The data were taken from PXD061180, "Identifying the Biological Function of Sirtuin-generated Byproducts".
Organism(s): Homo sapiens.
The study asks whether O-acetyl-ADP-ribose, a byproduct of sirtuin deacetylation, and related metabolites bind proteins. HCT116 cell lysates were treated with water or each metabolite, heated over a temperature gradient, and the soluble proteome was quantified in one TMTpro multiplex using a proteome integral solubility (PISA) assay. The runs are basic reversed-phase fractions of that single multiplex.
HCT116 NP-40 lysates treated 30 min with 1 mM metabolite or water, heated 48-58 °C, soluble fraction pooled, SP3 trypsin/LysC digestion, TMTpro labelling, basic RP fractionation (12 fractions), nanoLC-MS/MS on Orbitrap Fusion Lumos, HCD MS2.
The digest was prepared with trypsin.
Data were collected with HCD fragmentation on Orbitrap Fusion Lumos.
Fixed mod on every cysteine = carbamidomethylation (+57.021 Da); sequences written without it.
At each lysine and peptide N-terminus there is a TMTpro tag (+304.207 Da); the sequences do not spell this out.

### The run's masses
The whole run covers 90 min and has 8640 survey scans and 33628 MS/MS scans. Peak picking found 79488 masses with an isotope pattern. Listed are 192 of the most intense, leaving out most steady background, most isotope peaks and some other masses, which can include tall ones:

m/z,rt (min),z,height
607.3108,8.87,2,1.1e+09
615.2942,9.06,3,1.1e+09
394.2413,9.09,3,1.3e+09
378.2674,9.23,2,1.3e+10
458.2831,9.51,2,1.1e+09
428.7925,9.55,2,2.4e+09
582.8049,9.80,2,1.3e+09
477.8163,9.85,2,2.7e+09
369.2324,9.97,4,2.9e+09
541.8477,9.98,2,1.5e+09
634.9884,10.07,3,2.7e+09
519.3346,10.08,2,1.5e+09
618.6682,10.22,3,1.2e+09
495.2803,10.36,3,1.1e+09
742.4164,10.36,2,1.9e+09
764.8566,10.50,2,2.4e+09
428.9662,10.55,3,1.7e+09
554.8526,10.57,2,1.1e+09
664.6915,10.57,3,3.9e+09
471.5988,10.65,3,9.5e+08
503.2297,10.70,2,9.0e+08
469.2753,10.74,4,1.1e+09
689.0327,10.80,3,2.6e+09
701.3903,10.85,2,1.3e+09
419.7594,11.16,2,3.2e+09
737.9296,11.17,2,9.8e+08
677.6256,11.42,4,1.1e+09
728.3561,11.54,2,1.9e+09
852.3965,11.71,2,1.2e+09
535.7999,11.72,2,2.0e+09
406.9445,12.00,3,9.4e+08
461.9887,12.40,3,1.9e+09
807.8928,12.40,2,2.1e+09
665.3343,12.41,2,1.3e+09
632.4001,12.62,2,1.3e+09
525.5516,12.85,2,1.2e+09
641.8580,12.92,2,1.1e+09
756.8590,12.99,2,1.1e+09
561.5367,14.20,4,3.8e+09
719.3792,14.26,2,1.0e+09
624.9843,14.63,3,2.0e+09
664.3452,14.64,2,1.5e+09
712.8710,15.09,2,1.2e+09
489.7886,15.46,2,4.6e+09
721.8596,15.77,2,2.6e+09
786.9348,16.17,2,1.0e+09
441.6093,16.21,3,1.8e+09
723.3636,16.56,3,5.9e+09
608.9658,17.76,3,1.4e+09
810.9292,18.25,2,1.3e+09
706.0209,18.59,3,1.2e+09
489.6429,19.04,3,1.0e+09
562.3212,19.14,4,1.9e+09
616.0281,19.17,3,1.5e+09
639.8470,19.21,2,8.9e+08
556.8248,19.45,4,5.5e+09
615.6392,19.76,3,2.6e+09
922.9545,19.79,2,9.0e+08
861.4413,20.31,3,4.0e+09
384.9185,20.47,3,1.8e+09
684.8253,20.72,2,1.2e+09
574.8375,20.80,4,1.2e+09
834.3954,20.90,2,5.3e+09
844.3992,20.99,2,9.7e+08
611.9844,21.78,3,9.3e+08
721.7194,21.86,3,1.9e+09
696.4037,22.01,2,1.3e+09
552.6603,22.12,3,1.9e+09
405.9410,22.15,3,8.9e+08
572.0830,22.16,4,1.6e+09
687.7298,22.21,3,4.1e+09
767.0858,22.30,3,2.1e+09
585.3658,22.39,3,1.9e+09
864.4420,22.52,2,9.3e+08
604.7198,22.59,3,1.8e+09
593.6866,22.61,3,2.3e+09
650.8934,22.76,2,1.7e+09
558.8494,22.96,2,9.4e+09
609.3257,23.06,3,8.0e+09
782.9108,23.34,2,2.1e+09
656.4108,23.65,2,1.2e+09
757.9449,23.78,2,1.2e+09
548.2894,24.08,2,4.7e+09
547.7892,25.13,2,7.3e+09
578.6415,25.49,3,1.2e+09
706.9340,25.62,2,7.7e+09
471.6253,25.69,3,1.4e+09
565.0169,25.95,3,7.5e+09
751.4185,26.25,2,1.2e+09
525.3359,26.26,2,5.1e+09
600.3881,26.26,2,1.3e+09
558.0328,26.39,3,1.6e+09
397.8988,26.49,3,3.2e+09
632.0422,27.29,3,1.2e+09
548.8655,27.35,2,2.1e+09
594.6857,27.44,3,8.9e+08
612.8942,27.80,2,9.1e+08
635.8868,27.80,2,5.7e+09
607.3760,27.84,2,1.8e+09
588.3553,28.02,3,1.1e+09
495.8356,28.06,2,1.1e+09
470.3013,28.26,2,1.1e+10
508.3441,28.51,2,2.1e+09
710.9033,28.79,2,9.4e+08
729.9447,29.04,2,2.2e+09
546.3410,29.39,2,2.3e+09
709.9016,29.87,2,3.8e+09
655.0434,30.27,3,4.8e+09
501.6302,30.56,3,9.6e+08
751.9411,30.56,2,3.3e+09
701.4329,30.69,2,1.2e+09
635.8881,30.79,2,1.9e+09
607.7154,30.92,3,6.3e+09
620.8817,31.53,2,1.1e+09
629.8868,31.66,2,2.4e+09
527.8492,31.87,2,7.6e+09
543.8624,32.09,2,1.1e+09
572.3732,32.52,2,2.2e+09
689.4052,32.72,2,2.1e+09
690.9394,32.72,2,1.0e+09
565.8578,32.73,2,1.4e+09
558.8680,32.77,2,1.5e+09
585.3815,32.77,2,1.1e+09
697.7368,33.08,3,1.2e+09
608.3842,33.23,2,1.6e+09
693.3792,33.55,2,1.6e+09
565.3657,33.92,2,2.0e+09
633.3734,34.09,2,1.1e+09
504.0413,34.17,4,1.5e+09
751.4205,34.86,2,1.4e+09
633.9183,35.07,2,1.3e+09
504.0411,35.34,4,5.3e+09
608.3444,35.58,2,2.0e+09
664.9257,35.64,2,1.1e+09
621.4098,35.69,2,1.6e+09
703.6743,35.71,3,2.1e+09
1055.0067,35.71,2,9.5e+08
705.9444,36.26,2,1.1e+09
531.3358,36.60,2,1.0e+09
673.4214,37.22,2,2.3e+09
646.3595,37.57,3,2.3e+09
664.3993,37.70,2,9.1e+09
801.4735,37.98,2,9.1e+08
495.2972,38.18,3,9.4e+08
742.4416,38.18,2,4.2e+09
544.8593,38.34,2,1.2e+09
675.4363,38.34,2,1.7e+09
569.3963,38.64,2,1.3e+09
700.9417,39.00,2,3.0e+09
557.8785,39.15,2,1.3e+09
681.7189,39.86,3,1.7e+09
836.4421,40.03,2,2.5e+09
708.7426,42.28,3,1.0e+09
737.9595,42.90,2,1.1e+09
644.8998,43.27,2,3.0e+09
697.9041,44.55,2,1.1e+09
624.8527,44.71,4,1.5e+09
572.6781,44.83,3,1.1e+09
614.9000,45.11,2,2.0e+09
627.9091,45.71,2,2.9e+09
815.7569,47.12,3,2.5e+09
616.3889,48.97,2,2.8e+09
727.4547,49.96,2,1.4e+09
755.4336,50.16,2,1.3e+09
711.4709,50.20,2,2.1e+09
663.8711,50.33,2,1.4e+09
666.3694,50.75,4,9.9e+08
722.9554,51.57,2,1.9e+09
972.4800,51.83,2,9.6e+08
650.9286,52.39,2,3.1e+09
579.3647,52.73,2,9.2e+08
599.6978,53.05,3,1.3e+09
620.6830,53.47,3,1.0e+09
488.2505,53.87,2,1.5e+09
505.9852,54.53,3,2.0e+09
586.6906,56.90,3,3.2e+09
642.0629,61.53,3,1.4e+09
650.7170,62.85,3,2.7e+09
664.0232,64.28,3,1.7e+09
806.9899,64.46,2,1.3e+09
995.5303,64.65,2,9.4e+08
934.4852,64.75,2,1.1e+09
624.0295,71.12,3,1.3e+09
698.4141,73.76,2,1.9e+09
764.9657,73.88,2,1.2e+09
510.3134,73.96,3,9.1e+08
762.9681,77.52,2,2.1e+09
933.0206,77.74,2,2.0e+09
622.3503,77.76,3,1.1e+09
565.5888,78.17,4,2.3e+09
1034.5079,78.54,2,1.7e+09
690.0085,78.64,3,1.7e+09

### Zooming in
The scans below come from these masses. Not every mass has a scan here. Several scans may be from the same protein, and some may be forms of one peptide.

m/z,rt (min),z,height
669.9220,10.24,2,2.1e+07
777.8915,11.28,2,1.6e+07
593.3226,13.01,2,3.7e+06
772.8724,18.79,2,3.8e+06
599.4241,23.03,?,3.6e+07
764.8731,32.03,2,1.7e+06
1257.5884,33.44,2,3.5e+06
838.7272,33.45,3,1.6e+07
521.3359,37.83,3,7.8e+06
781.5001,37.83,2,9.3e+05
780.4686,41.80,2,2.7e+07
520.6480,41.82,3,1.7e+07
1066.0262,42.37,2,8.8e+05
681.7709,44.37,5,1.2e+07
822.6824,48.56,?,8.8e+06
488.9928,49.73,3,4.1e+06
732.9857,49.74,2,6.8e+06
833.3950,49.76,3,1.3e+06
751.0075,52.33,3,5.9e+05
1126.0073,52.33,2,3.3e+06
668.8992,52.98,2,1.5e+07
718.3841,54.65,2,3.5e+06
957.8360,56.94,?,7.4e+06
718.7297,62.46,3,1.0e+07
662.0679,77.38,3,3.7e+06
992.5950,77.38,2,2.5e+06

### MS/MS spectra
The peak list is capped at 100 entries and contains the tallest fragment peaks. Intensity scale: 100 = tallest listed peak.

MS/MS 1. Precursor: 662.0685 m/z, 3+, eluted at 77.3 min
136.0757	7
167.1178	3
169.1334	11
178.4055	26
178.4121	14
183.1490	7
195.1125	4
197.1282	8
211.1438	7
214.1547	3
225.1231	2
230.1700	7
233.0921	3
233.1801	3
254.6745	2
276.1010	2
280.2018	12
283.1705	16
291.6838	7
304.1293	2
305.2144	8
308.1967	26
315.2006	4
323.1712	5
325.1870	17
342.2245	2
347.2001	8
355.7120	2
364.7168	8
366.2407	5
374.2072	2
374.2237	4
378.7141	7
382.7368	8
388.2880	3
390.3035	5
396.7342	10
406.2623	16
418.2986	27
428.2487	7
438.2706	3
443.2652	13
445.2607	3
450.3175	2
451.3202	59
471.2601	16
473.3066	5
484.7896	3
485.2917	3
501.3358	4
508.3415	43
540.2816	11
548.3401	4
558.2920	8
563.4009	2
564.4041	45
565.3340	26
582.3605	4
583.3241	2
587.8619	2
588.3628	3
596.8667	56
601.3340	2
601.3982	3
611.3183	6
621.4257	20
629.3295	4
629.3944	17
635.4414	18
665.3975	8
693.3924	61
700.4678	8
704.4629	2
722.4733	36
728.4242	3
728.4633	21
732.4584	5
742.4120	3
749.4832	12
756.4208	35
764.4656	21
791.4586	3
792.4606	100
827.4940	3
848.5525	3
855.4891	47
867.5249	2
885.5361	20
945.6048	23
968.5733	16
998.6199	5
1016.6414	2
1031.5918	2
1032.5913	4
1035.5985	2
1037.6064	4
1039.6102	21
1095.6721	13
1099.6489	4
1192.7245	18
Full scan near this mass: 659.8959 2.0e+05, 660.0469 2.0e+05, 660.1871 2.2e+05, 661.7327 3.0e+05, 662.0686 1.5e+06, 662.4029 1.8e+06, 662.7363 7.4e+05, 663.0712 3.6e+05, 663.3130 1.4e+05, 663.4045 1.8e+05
Sequences that fit:
1. IM[Oxidation]QVPPLYSALK	90%
From: Pseudouridylate synthase TRUB1 (TRUB1, Q8WWH5)
Peak identities: 136.0757 = imm. Y; 167.1178 = int(PP-CO); 169.1334 = int(VP-CO); 183.1490 = int(PL-CO); 195.1125 = int(PP); 197.1282 = int(VP); 211.1438 = int(PL); 276.1010 = int(M[Oxidation]Q); 305.2144 = cleaved tag; 308.1967 = int(PPL); 325.1870 = int(QVP); 374.2072 = int(PLY); 390.3035 = a1; 418.2986 = b1; 451.3202 = y1; 471.2601 = int(PPLY); 501.3358 = b2-CH4SO; 548.3401 = y7²⁺; 558.2920 = int(PPLYS); 564.4041 = y2; 565.3340 = b2; 587.8619 = y8-H2O²⁺; 588.3628 = y8-H2O²⁺+i; 596.8667 = y8²⁺; 629.3295 = int(PPLYSA); 629.3944 = b3-CH4SO; 635.4414 = y3; 665.3975 = a3; 693.3924 = b3; 704.4629 = y4-H2O; 722.4733 = y4; 728.4633 = b4-CH4SO; 764.4656 = a4; 792.4606 = b4; 867.5249 = y5-H2O; 885.5361 = y5; 998.6199 = y6; 1095.6721 = y7; 1099.6489 = b7; 1192.7245 = y8

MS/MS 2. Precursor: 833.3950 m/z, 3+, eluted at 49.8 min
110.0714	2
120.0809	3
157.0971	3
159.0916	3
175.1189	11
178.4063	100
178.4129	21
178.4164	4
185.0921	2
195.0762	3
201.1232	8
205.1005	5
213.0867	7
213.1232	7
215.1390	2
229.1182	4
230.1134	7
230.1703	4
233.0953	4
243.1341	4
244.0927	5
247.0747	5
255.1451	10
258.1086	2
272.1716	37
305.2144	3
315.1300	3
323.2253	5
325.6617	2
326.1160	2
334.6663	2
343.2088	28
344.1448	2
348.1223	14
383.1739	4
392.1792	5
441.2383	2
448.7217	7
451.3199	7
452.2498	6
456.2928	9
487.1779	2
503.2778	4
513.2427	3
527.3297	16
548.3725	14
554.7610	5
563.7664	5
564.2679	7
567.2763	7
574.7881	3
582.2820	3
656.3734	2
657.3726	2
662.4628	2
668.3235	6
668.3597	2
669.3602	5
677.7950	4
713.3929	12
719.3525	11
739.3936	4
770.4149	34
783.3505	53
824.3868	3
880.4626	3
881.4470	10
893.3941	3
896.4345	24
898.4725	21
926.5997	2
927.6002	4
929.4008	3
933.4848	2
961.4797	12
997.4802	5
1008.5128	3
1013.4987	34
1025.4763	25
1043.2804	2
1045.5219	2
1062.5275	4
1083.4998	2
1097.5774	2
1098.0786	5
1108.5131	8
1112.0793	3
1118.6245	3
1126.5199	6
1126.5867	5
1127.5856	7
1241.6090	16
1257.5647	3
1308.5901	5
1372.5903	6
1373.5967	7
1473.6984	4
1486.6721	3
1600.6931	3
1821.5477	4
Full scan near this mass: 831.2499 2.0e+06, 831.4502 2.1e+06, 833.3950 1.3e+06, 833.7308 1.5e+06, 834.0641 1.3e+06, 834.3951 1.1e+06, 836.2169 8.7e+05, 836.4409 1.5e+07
Sequences that fit:
1. M[Oxidation]DTDLETMDLDQGGEALAPR	99%
From: U5 small nuclear ribonucleoprotein 200 kDa helicase (SNRNP200, O75643)
Peak identities: 175.1189 = y1; 201.1232 = int(DL-CO); 205.1005 = int(TM-CO); 215.1390 = int(LE-CO); 229.1182 = int(DL); 233.0953 = int(TM); 243.1341 = int(LE); 244.0927 = int(DQ); 247.0747 = int(MD); 255.1451 = y2-NH3; 258.1086 = int(GEA); 272.1716 = y2; 305.2144 = cleaved tag; 315.1300 = int(GGEA); 343.2088 = y3; 344.1448 = int(DLD); 348.1223 = int(TMD); 452.2498 = b1; 456.2928 = y4; 503.2778 = b2-CH4SO; 527.3297 = y5; 567.2763 = b2; 656.3734 = y6; 668.3235 = b3; 713.3929 = y7; 719.3525 = b4-CH4SO; 770.4149 = y8; 783.3505 = b4; 880.4626 = y9-H2O; 881.4470 = y9-NH3; 896.4345 = b5; 898.4725 = y9; 961.4797 = b6-CH4SO; 997.4802 = a6; 1013.4987 = y10; 1025.4763 = b6; 1062.5275 = b7-CH4SO; 1108.5131 = b7-H2O; 1126.5199 = b7; 1126.5867 = y11; 1241.6090 = y12; 1257.5647 = b8; 1308.5901 = b9-CH4SO; 1372.5903 = b9; 1373.5967 = b9+i; 1473.6984 = y14; 1600.6931 = b11

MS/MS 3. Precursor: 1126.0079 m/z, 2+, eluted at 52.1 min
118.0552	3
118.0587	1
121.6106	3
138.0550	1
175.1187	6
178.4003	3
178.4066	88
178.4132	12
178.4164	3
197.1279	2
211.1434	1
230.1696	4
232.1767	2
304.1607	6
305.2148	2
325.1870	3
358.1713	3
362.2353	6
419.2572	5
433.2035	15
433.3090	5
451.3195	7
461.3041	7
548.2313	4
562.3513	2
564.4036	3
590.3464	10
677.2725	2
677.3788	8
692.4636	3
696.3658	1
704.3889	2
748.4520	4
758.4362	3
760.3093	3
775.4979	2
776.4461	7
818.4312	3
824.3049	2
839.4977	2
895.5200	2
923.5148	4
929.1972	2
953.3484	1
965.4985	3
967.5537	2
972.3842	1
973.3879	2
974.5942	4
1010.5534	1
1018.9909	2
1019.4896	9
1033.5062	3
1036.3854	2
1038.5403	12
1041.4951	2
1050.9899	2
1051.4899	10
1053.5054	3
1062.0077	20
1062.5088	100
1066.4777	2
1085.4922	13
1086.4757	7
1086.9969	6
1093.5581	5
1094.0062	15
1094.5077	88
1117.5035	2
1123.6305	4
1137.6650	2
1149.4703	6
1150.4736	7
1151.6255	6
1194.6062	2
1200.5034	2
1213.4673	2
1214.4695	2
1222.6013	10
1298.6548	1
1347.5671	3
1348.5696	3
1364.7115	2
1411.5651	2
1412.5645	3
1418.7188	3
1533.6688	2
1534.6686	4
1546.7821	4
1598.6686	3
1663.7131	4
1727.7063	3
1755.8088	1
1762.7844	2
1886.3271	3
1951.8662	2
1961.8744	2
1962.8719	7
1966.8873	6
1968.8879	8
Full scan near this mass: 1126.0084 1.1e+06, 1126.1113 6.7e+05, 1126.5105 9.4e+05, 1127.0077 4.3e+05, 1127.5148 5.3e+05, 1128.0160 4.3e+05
Sequences that fit:
1. GVESVFDIM[Oxidation]EM[Oxidation]EDEER	99%
From: U5 small nuclear ribonucleoprotein 200 kDa helicase (SNRNP200, O75643)
Peak identities: 175.1187 = y1; 304.1607 = y2; 305.2148 = cleaved tag; 362.2353 = b1; 433.2035 = y3; 433.3090 = a2; 461.3041 = b2; 548.2313 = y4; 562.3513 = a3; 590.3464 = b3; 677.2725 = y5; 677.3788 = b4; 748.4520 = a5; 758.4362 = b5-H2O; 760.3093 = y6-CH4SO; 776.4461 = b5; 824.3049 = y6; 895.5200 = a6; 923.5148 = b6; 953.3484 = y7; 1036.3854 = y8-CH4SO; 1038.5403 = b7; 1094.0062 = p-CH4SO²⁺; 1123.6305 = a8; 1149.4703 = y9-CH4SO; 1150.4736 = y9-CH4SO+i; 1151.6255 = b8; 1213.4673 = y9; 1214.4695 = y9+i; 1298.6548 = b9; 1411.5651 = y11-CH4SO; 1412.5645 = y11-CH4SO+i
Likely co-fragmented peptide: NPSTNFQEPVQPLTQQQVAQM[Oxidation]QLK [z=3] - 451.3195 = y1; 564.4036 = y2; 692.4636 = y3; 704.3889 = b4; 818.4312 = b5; 839.4977 = y4; 965.4985 = b6; 967.5537 = y5; 1093.5581 = b7; 1137.6650 = y7; 1222.6013 = b8; 1418.7188 = b10; 1546.7821 = b11

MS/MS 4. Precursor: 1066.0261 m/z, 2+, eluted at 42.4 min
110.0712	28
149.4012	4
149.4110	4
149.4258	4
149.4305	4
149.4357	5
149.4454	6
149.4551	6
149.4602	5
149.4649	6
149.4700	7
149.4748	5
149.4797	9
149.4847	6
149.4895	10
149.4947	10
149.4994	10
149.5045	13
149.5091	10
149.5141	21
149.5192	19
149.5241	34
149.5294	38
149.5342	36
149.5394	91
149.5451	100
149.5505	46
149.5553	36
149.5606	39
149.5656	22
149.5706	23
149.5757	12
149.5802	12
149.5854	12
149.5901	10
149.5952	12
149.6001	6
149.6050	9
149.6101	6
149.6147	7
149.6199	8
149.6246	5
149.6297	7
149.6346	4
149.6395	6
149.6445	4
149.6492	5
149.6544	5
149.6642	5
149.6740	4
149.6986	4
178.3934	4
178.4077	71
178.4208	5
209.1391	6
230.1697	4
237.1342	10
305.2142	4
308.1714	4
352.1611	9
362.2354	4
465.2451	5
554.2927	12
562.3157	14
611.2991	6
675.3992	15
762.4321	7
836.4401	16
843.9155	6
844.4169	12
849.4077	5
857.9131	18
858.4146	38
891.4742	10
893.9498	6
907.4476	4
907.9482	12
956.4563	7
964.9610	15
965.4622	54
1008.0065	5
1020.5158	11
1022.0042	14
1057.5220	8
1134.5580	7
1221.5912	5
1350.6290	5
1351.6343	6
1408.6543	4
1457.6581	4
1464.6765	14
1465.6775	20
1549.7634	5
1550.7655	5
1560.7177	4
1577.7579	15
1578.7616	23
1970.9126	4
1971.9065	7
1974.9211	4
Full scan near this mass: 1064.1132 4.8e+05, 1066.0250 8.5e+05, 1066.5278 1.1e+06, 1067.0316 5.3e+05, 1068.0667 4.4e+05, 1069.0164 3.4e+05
Sequences that fit:
1. GAEISEENSEGGLHVDLA	99%
From: Eukaryotic translation initiation factor 3 subunit M (EIF3M, Q7L2H7)
Peak identities: 110.0712 = imm. H; 305.2142 = cleaved tag; 362.2354 = b1; 554.2927 = y5; 562.3157 = b3; 675.3992 = b4; 762.4321 = b5; 849.4077 = b14-NH3²⁺; 857.9131 = b14²⁺; 891.4742 = b6; 907.4476 = b15²⁺; 956.4563 = b16-NH3²⁺; 964.9610 = b16²⁺; 1020.5158 = b7; 1057.5220 = p-NH3²⁺; 1134.5580 = b8; 1221.5912 = b9; 1350.6290 = b10; 1351.6343 = b10+i; 1464.6765 = b12; 1465.6775 = b12+i; 1549.7634 = a13; 1550.7655 = a13+i; 1577.7579 = b13; 1578.7616 = b13+i

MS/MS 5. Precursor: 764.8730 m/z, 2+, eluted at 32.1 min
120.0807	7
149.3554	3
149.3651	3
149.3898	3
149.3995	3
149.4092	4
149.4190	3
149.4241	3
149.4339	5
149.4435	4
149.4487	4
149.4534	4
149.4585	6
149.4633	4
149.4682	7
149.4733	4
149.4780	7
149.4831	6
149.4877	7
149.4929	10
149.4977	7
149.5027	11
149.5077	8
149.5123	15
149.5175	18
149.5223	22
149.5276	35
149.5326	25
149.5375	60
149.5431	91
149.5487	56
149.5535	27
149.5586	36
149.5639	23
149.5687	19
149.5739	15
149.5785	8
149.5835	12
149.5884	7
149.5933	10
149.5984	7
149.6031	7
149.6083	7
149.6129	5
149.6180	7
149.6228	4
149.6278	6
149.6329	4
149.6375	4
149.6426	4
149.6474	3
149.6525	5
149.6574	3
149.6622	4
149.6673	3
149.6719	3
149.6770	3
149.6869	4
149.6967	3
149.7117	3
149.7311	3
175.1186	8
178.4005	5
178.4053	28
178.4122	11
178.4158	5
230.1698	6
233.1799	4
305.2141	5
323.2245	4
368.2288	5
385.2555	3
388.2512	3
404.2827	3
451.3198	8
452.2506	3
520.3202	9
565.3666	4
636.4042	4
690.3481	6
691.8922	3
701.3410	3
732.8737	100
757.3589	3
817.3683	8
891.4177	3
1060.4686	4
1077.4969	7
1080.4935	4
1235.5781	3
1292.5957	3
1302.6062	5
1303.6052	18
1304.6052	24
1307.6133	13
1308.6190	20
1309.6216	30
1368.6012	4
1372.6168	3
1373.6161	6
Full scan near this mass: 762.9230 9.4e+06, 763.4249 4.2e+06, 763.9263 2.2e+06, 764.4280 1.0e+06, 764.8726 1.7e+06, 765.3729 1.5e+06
Sequences that fit:
1. M[Oxidation]WQSMCPLR	90%
From: U5 small nuclear ribonucleoprotein 200 kDa helicase (SNRNP200, O75643)
Peak identities: 175.1186 = y1; 305.2141 = cleaved tag; 368.2288 = y3-NH3; 385.2555 = y3; 452.2506 = b1; 732.8737 = p-CH4SO²⁺; 891.4177 = y7; 1060.4686 = y8-NH3; 1077.4969 = y8; 1080.4935 = b6-CH4SO

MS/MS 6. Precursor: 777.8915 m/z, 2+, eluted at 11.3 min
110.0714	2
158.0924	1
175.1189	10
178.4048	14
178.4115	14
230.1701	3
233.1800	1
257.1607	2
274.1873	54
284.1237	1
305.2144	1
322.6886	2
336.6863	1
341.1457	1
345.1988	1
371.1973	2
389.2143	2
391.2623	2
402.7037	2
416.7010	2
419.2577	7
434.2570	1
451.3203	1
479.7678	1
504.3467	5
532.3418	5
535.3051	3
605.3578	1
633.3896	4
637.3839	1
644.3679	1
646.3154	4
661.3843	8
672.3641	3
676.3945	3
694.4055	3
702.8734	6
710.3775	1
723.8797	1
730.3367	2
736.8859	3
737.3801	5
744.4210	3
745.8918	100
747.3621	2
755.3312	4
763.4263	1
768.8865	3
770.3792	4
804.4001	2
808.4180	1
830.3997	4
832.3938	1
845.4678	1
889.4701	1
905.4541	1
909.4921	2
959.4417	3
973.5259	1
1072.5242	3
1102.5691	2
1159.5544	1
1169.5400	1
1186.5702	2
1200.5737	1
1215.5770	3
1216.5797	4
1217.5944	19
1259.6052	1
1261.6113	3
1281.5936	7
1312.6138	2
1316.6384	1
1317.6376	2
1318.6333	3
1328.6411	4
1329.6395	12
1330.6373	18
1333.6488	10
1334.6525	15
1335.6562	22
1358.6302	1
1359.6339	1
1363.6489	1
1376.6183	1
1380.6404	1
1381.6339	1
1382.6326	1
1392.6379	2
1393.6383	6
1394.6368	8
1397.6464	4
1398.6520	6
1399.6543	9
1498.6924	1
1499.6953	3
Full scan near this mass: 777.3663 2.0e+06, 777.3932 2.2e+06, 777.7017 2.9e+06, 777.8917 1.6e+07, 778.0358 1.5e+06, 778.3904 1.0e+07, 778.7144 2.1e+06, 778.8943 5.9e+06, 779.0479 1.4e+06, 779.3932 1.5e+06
Sequences that fit:
1. NIEM[Oxidation]TQEDVR	99%
From: U5 small nuclear ribonucleoprotein 200 kDa helicase (SNRNP200, O75643)
Peak identities: 158.0924 = y1-NH3; 175.1189 = y1; 257.1607 = y2-NH3; 274.1873 = y2; 305.2144 = cleaved tag; 389.2143 = y3; 391.2623 = a1; 419.2577 = b1; 504.3467 = a2; 532.3418 = b2; 633.3896 = a3; 646.3154 = y5; 661.3843 = b3; 730.3367 = y6-NH3; 744.4210 = b4-CH4SO; 745.8918 = p-CH4SO²⁺; 747.3621 = y6; 768.8865 = p-H2O²⁺; 808.4180 = b4; 830.3997 = y7-CH4SO; 845.4678 = b5-CH4SO; 959.4417 = y8-CH4SO; 973.5259 = b6-CH4SO; 1072.5242 = y9-CH4SO; 1102.5691 = b7-CH4SO; 1217.5944 = b8-CH4SO; 1281.5936 = b8; 1363.6489 = b9-NH3

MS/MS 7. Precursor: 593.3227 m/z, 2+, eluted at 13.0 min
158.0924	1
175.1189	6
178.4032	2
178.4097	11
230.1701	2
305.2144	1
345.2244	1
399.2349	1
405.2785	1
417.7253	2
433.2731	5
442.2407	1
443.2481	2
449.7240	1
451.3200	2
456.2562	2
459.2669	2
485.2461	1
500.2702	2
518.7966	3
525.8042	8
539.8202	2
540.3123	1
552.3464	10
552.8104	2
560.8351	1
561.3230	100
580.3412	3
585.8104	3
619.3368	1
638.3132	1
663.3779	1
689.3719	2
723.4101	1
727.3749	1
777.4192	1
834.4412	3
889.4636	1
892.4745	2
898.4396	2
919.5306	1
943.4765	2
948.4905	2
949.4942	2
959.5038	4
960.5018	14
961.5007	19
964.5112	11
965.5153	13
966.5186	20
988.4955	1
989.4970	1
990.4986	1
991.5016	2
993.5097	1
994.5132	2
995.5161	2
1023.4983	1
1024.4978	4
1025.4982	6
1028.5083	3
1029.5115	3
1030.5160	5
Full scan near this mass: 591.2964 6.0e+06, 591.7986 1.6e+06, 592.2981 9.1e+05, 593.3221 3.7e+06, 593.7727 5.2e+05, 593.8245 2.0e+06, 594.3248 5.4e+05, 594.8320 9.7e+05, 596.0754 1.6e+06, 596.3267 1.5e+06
Sequences that fit:
1. QFM[Oxidation]NGIR	90%
From: Arf-GAP with coiled-coil, ANK repeat and PH domain-containing protein 2 (ACAP2, Q15057)
Peak identities: 158.0924 = y1-NH3; 175.1189 = y1; 305.2144 = cleaved tag; 345.2244 = y3; 405.2785 = a1; 433.2731 = b1; 442.2407 = y4-NH3; 459.2669 = y4; 552.3464 = a2; 561.3230 = p-CH4SO²⁺; 580.3412 = b2; 663.3779 = b3-CH4SO; 689.3719 = y6-CH4SO; 727.3749 = b3; 777.4192 = b4-CH4SO; 834.4412 = b5-CH4SO; 898.4396 = b5; 993.5097 = b6-H2O; 994.5132 = b6-H2O+i; 995.5161 = b6-H2O+2i

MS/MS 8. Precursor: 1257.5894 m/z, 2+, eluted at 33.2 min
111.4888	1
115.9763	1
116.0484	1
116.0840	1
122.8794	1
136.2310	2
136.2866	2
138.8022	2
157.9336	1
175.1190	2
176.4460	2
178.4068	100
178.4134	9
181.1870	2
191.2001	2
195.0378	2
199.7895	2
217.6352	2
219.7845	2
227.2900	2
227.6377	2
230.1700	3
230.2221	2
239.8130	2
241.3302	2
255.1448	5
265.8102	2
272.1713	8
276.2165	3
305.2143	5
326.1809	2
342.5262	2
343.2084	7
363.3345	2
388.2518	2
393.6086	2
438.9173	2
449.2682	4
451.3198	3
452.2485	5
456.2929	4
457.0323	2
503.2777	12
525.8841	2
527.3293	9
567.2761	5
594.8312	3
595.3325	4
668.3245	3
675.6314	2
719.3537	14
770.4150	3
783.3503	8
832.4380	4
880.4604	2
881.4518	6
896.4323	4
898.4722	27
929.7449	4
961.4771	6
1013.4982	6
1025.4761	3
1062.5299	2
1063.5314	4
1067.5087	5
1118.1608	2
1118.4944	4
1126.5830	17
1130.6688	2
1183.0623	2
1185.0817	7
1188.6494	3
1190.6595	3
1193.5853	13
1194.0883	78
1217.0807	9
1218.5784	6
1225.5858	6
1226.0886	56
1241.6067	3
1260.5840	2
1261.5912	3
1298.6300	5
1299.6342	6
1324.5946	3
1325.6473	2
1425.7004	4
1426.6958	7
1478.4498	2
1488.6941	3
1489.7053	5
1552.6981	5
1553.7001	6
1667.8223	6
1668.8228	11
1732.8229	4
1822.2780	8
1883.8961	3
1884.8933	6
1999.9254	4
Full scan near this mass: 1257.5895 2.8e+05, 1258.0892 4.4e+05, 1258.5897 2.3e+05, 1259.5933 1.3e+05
Compared with scan 2, the neutral mass is about 16.00 Da heavier. Shared peaks include scan 2's y3, y4, y5, y8, y9, y10, y11 and y12. Moved by the same mass: scan 2's y14 to 1489.7053.
Sequences that fit:
1. M[Oxidation]DTDLETM[Oxidation]DLDQGGEALAPR	99%
From: U5 small nuclear ribonucleoprotein 200 kDa helicase (SNRNP200, O75643)
Peak identities: 175.1190 = y1; 255.1448 = y2-NH3; 272.1713 = y2; 305.2143 = cleaved tag; 326.1809 = y3-NH3; 343.2084 = y3; 452.2485 = b1; 456.2929 = y4; 503.2777 = b2-CH4SO; 527.3293 = y5; 567.2761 = b2; 668.3245 = b3; 719.3537 = b4-CH4SO; 770.4150 = y8; 783.3503 = b4; 832.4380 = b5-CH4SO; 880.4604 = y9-H2O; 881.4518 = y9-NH3; 896.4323 = b5; 898.4722 = y9; 961.4771 = b6-CH4SO; 1013.4982 = y10; 1025.4761 = b6; 1062.5299 = b7-CH4SO; 1126.5830 = y11; 1225.5858 = p-CH4SO²⁺; 1241.6067 = y12; 1324.5946 = b9-CH4SO; 1425.7004 = y14-CH4SO; 1489.7053 = y14; 1552.6981 = b11-CH4SO; 1553.7001 = b11-CH4SO+i; 1667.8223 = y16-CH4SO; 1668.8228 = y16-CH4SO+i; 1883.8961 = y18-CH4SO; 1884.8933 = y18-CH4SO+i

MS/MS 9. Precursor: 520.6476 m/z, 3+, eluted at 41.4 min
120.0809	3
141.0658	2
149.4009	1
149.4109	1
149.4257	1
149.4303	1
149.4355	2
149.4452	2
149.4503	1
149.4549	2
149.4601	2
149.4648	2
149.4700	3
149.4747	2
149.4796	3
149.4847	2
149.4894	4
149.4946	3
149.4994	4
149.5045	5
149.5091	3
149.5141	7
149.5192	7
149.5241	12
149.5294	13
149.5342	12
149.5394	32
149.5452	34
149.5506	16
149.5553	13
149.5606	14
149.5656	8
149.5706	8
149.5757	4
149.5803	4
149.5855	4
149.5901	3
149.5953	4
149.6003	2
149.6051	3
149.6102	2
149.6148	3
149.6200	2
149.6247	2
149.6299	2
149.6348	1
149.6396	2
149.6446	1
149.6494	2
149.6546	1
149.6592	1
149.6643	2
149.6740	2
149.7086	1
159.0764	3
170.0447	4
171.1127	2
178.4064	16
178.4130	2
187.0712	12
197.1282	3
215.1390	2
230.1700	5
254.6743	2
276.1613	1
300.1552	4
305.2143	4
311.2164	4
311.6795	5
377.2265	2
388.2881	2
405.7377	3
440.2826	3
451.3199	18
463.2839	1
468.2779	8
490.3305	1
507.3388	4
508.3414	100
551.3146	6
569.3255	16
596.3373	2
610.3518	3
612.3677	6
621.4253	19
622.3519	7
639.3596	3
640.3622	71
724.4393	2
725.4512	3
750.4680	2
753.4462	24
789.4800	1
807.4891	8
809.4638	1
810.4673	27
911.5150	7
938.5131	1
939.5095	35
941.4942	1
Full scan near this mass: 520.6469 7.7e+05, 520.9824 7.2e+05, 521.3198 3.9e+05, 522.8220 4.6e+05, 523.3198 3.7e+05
Sequences that fit:
1. YTAIGELGK	99%
From: Pseudouridylate synthase TRUB1 (TRUB1, Q8WWH5)
Peak identities: 159.0764 = int(GE-CO); 171.1127 = int(IG); 187.0712 = int(GE); 254.6743 = y2²⁺; 300.1552 = int(IGE); 305.2143 = cleaved tag; 311.2164 = y3²⁺; 440.2826 = a1; 451.3199 = y1; 468.2779 = b1; 490.3305 = y2-H2O; 508.3414 = y2; 551.3146 = b2-H2O; 569.3255 = b2; 612.3677 = a3; 621.4253 = y3; 622.3519 = b3-H2O; 640.3622 = b3; 725.4512 = a4; 750.4680 = y4; 753.4462 = b4; 789.4800 = y5-H2O; 807.4891 = y5; 810.4673 = b5; 911.5150 = a6; 939.5095 = b6

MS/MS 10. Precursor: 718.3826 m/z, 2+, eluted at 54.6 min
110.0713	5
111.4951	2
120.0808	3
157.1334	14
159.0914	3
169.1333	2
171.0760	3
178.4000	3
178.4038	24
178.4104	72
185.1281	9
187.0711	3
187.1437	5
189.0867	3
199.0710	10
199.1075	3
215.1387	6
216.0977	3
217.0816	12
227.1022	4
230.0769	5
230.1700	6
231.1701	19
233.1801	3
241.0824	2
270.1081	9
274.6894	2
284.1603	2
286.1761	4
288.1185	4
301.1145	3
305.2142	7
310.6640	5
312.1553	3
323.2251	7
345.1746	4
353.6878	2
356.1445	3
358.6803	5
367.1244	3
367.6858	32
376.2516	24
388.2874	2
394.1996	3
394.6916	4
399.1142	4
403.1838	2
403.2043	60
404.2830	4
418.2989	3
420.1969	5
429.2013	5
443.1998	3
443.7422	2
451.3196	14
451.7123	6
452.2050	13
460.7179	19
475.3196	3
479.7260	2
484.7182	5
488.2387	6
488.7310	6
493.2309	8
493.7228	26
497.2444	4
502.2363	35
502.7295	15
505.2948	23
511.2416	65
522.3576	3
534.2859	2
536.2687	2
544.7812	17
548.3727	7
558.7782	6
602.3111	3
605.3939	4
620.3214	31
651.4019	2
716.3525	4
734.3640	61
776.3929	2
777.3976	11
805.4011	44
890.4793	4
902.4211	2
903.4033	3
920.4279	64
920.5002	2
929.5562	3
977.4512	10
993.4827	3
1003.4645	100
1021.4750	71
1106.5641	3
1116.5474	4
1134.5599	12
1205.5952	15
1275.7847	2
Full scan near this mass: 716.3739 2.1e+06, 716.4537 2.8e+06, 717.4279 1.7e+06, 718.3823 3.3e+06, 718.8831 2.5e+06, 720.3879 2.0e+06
Sequences that fit:
1. AEDNADTLALV	99%
From: Proliferating cell nuclear antigen (PCNA, P12004)
Peak identities: 157.1334 = int(LA-CO); 185.1281 = int(LA); 187.0711 = int(AD); 187.1437 = int(TL-CO); 189.0867 = int(DT-CO); 199.0710 = int(DT-H2O); 215.1387 = int(TL); 217.0816 = int(DT); 230.0769 = int(DN); 231.1701 = y2; 270.1081 = int(ADT-H2O); 286.1761 = int(TLA); 288.1185 = int(ADT); 301.1145 = int(DNA); 305.2142 = cleaved tag; 376.2516 = b1; 505.2948 = b2; 602.3111 = b3-H2O; 620.3214 = b3; 716.3525 = b4-H2O; 734.3640 = b4; 805.4011 = b5; 902.4211 = b6-H2O; 903.4033 = b6-NH3; 920.4279 = b6; 993.4827 = a7; 1003.4645 = b7-H2O; 1021.4750 = b7; 1106.5641 = a8; 1116.5474 = b8-H2O; 1134.5599 = b8; 1205.5952 = b9

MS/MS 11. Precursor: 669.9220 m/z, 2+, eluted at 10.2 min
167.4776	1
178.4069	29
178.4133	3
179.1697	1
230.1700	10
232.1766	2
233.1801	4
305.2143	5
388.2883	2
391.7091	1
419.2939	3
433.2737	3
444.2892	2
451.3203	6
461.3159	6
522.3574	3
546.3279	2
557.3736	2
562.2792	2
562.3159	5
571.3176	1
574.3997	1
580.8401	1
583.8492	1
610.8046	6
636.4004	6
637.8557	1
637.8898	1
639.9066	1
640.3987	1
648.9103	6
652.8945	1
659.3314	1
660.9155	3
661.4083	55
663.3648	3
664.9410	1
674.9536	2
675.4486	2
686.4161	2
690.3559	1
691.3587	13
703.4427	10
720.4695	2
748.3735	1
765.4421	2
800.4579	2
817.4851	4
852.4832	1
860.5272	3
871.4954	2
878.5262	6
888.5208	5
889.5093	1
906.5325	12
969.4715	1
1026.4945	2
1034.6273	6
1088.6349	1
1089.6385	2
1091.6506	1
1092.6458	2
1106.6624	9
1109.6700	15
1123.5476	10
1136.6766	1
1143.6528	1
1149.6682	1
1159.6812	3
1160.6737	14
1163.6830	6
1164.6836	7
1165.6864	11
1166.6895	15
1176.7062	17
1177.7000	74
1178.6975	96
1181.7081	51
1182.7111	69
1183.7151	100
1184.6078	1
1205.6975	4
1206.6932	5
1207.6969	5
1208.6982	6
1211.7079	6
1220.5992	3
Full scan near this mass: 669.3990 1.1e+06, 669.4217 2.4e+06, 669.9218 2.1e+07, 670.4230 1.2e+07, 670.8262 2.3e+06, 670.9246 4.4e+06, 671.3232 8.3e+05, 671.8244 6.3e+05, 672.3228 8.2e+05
Sequences that fit:
1. RLGDAAK	85%
From: E3 ubiquitin-protein ligase RNF130 (RNF130, Q86XS8) (or a close relative)
Peak identities: 305.2143 = cleaved tag; 451.3203 = y1; 461.3159 = b1; 522.3574 = y2; 557.3736 = b2-NH3; 574.3997 = b2; 660.9155 = p-H2O²⁺; 661.4083 = p-NH3²⁺; 765.4421 = y5; 800.4579 = b5-NH3; 817.4851 = b5; 860.5272 = a6; 871.4954 = b6-NH3; 878.5262 = y6; 888.5208 = b6

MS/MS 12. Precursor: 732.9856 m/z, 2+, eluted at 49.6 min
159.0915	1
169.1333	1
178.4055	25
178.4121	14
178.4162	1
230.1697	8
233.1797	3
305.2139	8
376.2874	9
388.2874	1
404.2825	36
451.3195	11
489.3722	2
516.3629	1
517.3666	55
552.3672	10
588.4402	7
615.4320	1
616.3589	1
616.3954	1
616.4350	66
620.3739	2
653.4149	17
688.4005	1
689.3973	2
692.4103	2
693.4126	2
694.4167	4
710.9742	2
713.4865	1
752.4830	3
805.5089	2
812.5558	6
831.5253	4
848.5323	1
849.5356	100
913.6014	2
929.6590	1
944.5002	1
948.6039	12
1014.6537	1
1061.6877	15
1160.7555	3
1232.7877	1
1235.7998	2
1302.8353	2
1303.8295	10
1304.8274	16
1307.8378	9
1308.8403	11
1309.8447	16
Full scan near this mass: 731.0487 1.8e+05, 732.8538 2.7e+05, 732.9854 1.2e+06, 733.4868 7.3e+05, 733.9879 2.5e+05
Sequences that fit:
1. VLVPVTTK	99%
From: Chaperone Ric-8B (RIC8B, Q9NVN3)
Peak identities: 305.2139 = cleaved tag; 376.2874 = a1; 404.2825 = b1; 451.3195 = y1; 489.3722 = a2; 517.3666 = b2; 552.3672 = y2; 588.4402 = a3; 616.4350 = b3; 653.4149 = y3; 713.4865 = b4; 752.4830 = y4; 812.5558 = b5; 831.5253 = y5-H2O; 849.5356 = y5; 913.6014 = b6; 948.6039 = y6; 1014.6537 = b7; 1061.6877 = y7

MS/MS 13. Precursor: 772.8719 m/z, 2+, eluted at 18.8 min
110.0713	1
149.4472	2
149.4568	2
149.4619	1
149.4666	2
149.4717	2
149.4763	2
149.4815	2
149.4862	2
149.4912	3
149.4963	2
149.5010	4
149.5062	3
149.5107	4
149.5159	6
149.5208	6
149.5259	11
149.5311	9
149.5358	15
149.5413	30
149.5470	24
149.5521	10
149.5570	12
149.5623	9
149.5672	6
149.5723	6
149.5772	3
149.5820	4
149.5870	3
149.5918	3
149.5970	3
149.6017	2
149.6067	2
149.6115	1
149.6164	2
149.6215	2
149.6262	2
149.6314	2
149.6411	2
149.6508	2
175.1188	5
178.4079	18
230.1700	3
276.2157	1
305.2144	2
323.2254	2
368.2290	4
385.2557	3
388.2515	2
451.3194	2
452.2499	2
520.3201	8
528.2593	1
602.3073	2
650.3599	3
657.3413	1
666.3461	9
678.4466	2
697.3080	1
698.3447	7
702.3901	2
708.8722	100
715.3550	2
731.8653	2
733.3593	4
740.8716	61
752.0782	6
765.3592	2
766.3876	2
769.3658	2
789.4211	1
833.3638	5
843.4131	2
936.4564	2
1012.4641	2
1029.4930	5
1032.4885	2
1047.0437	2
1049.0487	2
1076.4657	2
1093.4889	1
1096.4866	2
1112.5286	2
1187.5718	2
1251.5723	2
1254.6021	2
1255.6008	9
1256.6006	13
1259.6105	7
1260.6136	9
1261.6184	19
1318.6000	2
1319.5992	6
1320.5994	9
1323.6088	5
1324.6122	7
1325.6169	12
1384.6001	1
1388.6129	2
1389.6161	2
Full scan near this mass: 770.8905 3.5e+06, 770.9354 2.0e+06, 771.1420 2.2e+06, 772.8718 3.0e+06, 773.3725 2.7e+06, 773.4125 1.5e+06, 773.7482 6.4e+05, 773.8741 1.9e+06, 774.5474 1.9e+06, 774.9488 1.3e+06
Relative to scan 5, the neutral mass is about 16.00 Da heavier. Shared peaks include scan 5's b1, y1 and y3. Shifted by that mass: that scan's y8 to 1093.4889.
Sequences that fit:
1. M[Oxidation]WQSM[Oxidation]CPLR	90%
From: U5 small nuclear ribonucleoprotein 200 kDa helicase (SNRNP200, O75643)
Peak identities: 175.1188 = y1; 305.2144 = cleaved tag; 368.2290 = y3-NH3; 385.2557 = y3; 452.2499 = b1; 528.2593 = y4-NH3; 702.3901 = b3-CH4SO; 715.3550 = y6-CH4SO; 740.8716 = p-CH4SO²⁺; 766.3876 = b3; 789.4211 = b4-CH4SO; 843.4131 = y7-CH4SO; 936.4564 = b5-CH4SO; 1029.4930 = y8-CH4SO; 1076.4657 = y8-NH3; 1093.4889 = y8; 1096.4866 = b6-CH4SO

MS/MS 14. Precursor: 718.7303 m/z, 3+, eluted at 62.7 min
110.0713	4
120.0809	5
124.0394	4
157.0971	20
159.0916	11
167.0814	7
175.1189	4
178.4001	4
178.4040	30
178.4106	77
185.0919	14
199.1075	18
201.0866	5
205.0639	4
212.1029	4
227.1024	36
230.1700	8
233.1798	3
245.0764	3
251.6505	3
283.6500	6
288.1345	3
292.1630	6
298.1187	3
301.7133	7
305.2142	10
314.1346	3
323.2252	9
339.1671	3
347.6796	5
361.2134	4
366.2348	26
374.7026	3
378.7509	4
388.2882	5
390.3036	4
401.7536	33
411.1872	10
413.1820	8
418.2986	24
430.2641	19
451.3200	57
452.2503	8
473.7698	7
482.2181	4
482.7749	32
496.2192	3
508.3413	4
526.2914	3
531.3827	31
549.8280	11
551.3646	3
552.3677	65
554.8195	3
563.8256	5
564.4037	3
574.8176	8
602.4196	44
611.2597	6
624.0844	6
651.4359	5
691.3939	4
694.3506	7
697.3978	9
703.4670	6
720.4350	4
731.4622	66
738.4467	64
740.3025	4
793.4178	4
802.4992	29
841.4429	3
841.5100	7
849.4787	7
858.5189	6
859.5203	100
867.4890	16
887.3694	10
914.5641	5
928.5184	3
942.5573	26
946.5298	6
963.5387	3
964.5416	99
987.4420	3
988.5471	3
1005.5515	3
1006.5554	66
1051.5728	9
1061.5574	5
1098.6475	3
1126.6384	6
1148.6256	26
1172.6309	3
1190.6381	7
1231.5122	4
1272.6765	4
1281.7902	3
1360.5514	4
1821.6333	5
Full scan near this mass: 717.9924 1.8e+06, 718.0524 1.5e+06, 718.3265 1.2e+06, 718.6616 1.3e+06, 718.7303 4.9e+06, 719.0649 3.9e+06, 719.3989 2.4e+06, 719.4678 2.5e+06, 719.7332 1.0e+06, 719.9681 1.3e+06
Sequences that fit:
1. LLAEAGM[Oxidation]PSPEWTK	99%
From: Pseudouridylate synthase TRUB1 (TRUB1, Q8WWH5)
Peak identities: 157.0971 = int(PS-CO); 159.0916 = imm. W; 167.0814 = int(PS-H2O); 185.0919 = int(PS); 199.1075 = int(PE-CO); 201.0866 = int(AE); 205.0639 = int(GM[Oxidation]); 227.1024 = int(PE); 288.1345 = int(WT); 305.2142 = cleaved tag; 314.1346 = int(SPE); 361.2134 = y3-NH3²⁺; 390.3036 = a1; 411.1872 = int(PSPE); 413.1820 = int(PEW); 418.2986 = b1; 451.3200 = y1; 473.7698 = y5-H2O²⁺; 482.7749 = y5²⁺; 526.2914 = y6²⁺; 531.3827 = b2; 552.3677 = y2; 574.8176 = y7²⁺; 602.4196 = b3; 697.3978 = p-CH4SO³⁺; 703.4670 = a4; 720.4350 = y3-H2O; 731.4622 = b4; 738.4467 = y3; 802.4992 = b5; 841.5100 = b6-H2O; 849.4787 = y4-H2O; 859.5203 = b6; 867.4890 = y4; 942.5573 = b7-CH4SO; 946.5298 = y5-H2O; 964.5416 = y5; 988.5471 = b7-H2O; 1006.5554 = b7; 1051.5728 = y6; 1126.6384 = b9-CH4SO; 1148.6256 = y7; 1172.6309 = b9-H2O; 1190.6381 = b9

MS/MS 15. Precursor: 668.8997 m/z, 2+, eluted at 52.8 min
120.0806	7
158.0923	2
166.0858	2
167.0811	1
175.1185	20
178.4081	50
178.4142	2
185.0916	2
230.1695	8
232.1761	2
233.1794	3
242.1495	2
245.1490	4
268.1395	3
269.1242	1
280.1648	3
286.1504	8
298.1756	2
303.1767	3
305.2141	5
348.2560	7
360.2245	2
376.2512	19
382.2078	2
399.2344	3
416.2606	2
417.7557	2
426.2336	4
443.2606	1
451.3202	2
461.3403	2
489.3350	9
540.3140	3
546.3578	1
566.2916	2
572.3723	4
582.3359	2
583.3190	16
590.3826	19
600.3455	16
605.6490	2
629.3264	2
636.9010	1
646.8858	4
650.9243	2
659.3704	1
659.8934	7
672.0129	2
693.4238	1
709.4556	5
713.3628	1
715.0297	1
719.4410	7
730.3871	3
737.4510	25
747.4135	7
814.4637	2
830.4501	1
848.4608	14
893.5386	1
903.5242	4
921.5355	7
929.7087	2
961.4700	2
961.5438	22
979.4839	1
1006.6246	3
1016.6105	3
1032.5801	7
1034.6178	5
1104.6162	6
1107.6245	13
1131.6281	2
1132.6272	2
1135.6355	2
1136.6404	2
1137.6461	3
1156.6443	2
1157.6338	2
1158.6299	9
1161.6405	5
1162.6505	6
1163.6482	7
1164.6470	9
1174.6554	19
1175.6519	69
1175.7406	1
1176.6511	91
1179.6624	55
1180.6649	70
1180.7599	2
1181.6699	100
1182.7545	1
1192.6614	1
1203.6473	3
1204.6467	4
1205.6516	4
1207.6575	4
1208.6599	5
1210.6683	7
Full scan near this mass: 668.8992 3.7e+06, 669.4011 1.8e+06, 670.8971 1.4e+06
Sequences that fit:
1. ALTFPSLQR	99%
From: 28S rRNA (cytosine-C(5))-methyltransferase (NSUN5, Q96P11) (or a close relative)
Peak identities: 120.0806 = imm. F; 158.0923 = y1-NH3; 175.1185 = y1; 280.1648 = int(PSL-H2O); 286.1504 = y2-NH3; 298.1756 = int(PSL); 303.1767 = y2; 305.2141 = cleaved tag; 348.2560 = a1; 376.2512 = b1; 399.2344 = y3-NH3; 416.2606 = y3; 426.2336 = int(PSLQ); 461.3403 = a2; 489.3350 = b2; 572.3723 = b3-H2O; 582.3359 = y5-H2O; 583.3190 = y5-NH3; 590.3826 = b3; 600.3455 = y5; 659.8934 = p-H2O²⁺; 709.4556 = a4; 719.4410 = b4-H2O; 730.3871 = y6-NH3; 737.4510 = b4; 747.4135 = y6; 830.4501 = y7-H2O; 848.4608 = y7; 893.5386 = a6; 903.5242 = b6-H2O; 921.5355 = b6; 961.5438 = y8; 1006.6246 = a7; 1016.6105 = b7-H2O; 1034.6178 = b7

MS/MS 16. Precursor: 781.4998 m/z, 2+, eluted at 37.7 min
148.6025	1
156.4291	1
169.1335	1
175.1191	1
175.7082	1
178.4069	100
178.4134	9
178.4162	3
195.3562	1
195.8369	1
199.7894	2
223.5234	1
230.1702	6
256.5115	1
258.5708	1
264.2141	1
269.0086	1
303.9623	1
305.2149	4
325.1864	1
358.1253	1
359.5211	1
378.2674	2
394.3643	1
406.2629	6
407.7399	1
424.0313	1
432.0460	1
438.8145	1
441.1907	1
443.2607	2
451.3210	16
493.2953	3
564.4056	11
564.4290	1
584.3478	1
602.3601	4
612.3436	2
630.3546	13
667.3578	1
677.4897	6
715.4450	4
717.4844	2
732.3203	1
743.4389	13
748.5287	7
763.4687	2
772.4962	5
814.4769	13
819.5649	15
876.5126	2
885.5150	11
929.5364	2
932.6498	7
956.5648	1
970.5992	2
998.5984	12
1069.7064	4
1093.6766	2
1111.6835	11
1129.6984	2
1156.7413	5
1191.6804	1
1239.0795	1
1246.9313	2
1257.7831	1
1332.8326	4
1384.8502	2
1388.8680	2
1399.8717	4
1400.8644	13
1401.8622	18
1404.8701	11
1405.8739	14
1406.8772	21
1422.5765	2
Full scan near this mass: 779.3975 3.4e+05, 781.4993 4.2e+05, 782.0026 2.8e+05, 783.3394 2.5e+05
Sequences that fit:
1. TSHLAALLK	99%
From: 28S rRNA (cytosine-C(5))-methyltransferase (NSUN5, Q96P11) (or a close relative)
Peak identities: 305.2149 = cleaved tag; 378.2674 = a1; 406.2629 = b1; 407.7399 = b5²⁺; 443.2607 = b6²⁺; 451.3210 = y1; 493.2953 = b2; 564.4056 = y2; 602.3601 = a3; 612.3436 = b3-H2O; 630.3546 = b3; 677.4897 = y3; 715.4450 = a4; 743.4389 = b4; 748.5287 = y4; 772.4962 = p-H2O²⁺; 814.4769 = b5; 819.5649 = y5; 885.5150 = b6; 932.6498 = y6; 970.5992 = a7; 998.5984 = b7; 1069.7064 = y7; 1093.6766 = b8-H2O; 1111.6835 = b8; 1156.7413 = y8

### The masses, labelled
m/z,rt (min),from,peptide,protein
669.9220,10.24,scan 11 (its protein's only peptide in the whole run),RLGDAAK,RNF130 (or a close relative) (rests on one peptide)
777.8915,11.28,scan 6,NIEM[Oxidation]TQEDVR,SNRNP200
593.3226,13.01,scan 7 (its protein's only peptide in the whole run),QFM[Oxidation]NGIR,ACAP2 (rests on one peptide)
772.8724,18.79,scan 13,M[Oxidation]WQSM[Oxidation]CPLR,SNRNP200
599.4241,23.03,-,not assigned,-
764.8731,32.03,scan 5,M[Oxidation]WQSMCPLR,SNRNP200
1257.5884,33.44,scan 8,M[Oxidation]DTDLETM[Oxidation]DLDQGGEALAPR,SNRNP200
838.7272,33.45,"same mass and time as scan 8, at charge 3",M[Oxidation]DTDLETM[Oxidation]DLDQGGEALAPR,SNRNP200
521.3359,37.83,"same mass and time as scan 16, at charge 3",TSHLAALLK,NSUN5 (or a close relative)
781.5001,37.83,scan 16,TSHLAALLK,NSUN5 (or a close relative)
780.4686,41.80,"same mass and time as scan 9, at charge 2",YTAIGELGK,TRUB1
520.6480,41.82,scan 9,YTAIGELGK,TRUB1
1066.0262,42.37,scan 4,GAEISEENSEGGLHVDLA,EIF3M
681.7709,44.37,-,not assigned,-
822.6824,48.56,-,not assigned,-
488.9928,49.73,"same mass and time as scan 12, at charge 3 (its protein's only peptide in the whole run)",VLVPVTTK,RIC8B (rests on one peptide)
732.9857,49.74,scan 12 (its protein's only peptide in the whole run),VLVPVTTK,RIC8B (rests on one peptide)
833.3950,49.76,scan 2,M[Oxidation]DTDLETMDLDQGGEALAPR,SNRNP200
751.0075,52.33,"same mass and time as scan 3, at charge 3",GVESVFDIM[Oxidation]EM[Oxidation]EDEER,SNRNP200
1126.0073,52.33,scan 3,GVESVFDIM[Oxidation]EM[Oxidation]EDEER,SNRNP200
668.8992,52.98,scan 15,ALTFPSLQR,NSUN5 (or a close relative)
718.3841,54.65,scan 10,AEDNADTLALV,PCNA
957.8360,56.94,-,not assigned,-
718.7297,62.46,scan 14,LLAEAGM[Oxidation]PSPEWTK,TRUB1
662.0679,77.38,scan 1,IM[Oxidation]QVPPLYSALK,TRUB1
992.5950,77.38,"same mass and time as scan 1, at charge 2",IM[Oxidation]QVPPLYSALK,TRUB1

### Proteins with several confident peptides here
- Scans 1, 9 and 14: 3 peptides of Pseudouridylate synthase TRUB1 (TRUB1, Q8WWH5). These scans cover residues 93-106, 149-157 and 193-204 of its 349 residues.
- Scans 2, 3, 5, 6, 8 and 13: 4 peptides of U5 small nuclear ribonucleoprotein 200 kDa helicase (SNRNP200, O75643). These scans cover residues 387-406, 638-647, 1122-1130 and 1978-1993 of its 2136 residues.
- Scans 15 and 16: 2 peptides of 28S rRNA (cytosine-C(5))-methyltransferase (NSUN5, Q96P11). These scans cover residues 241-249 and 345-353 of its 429 residues. Each could also come from a close relative.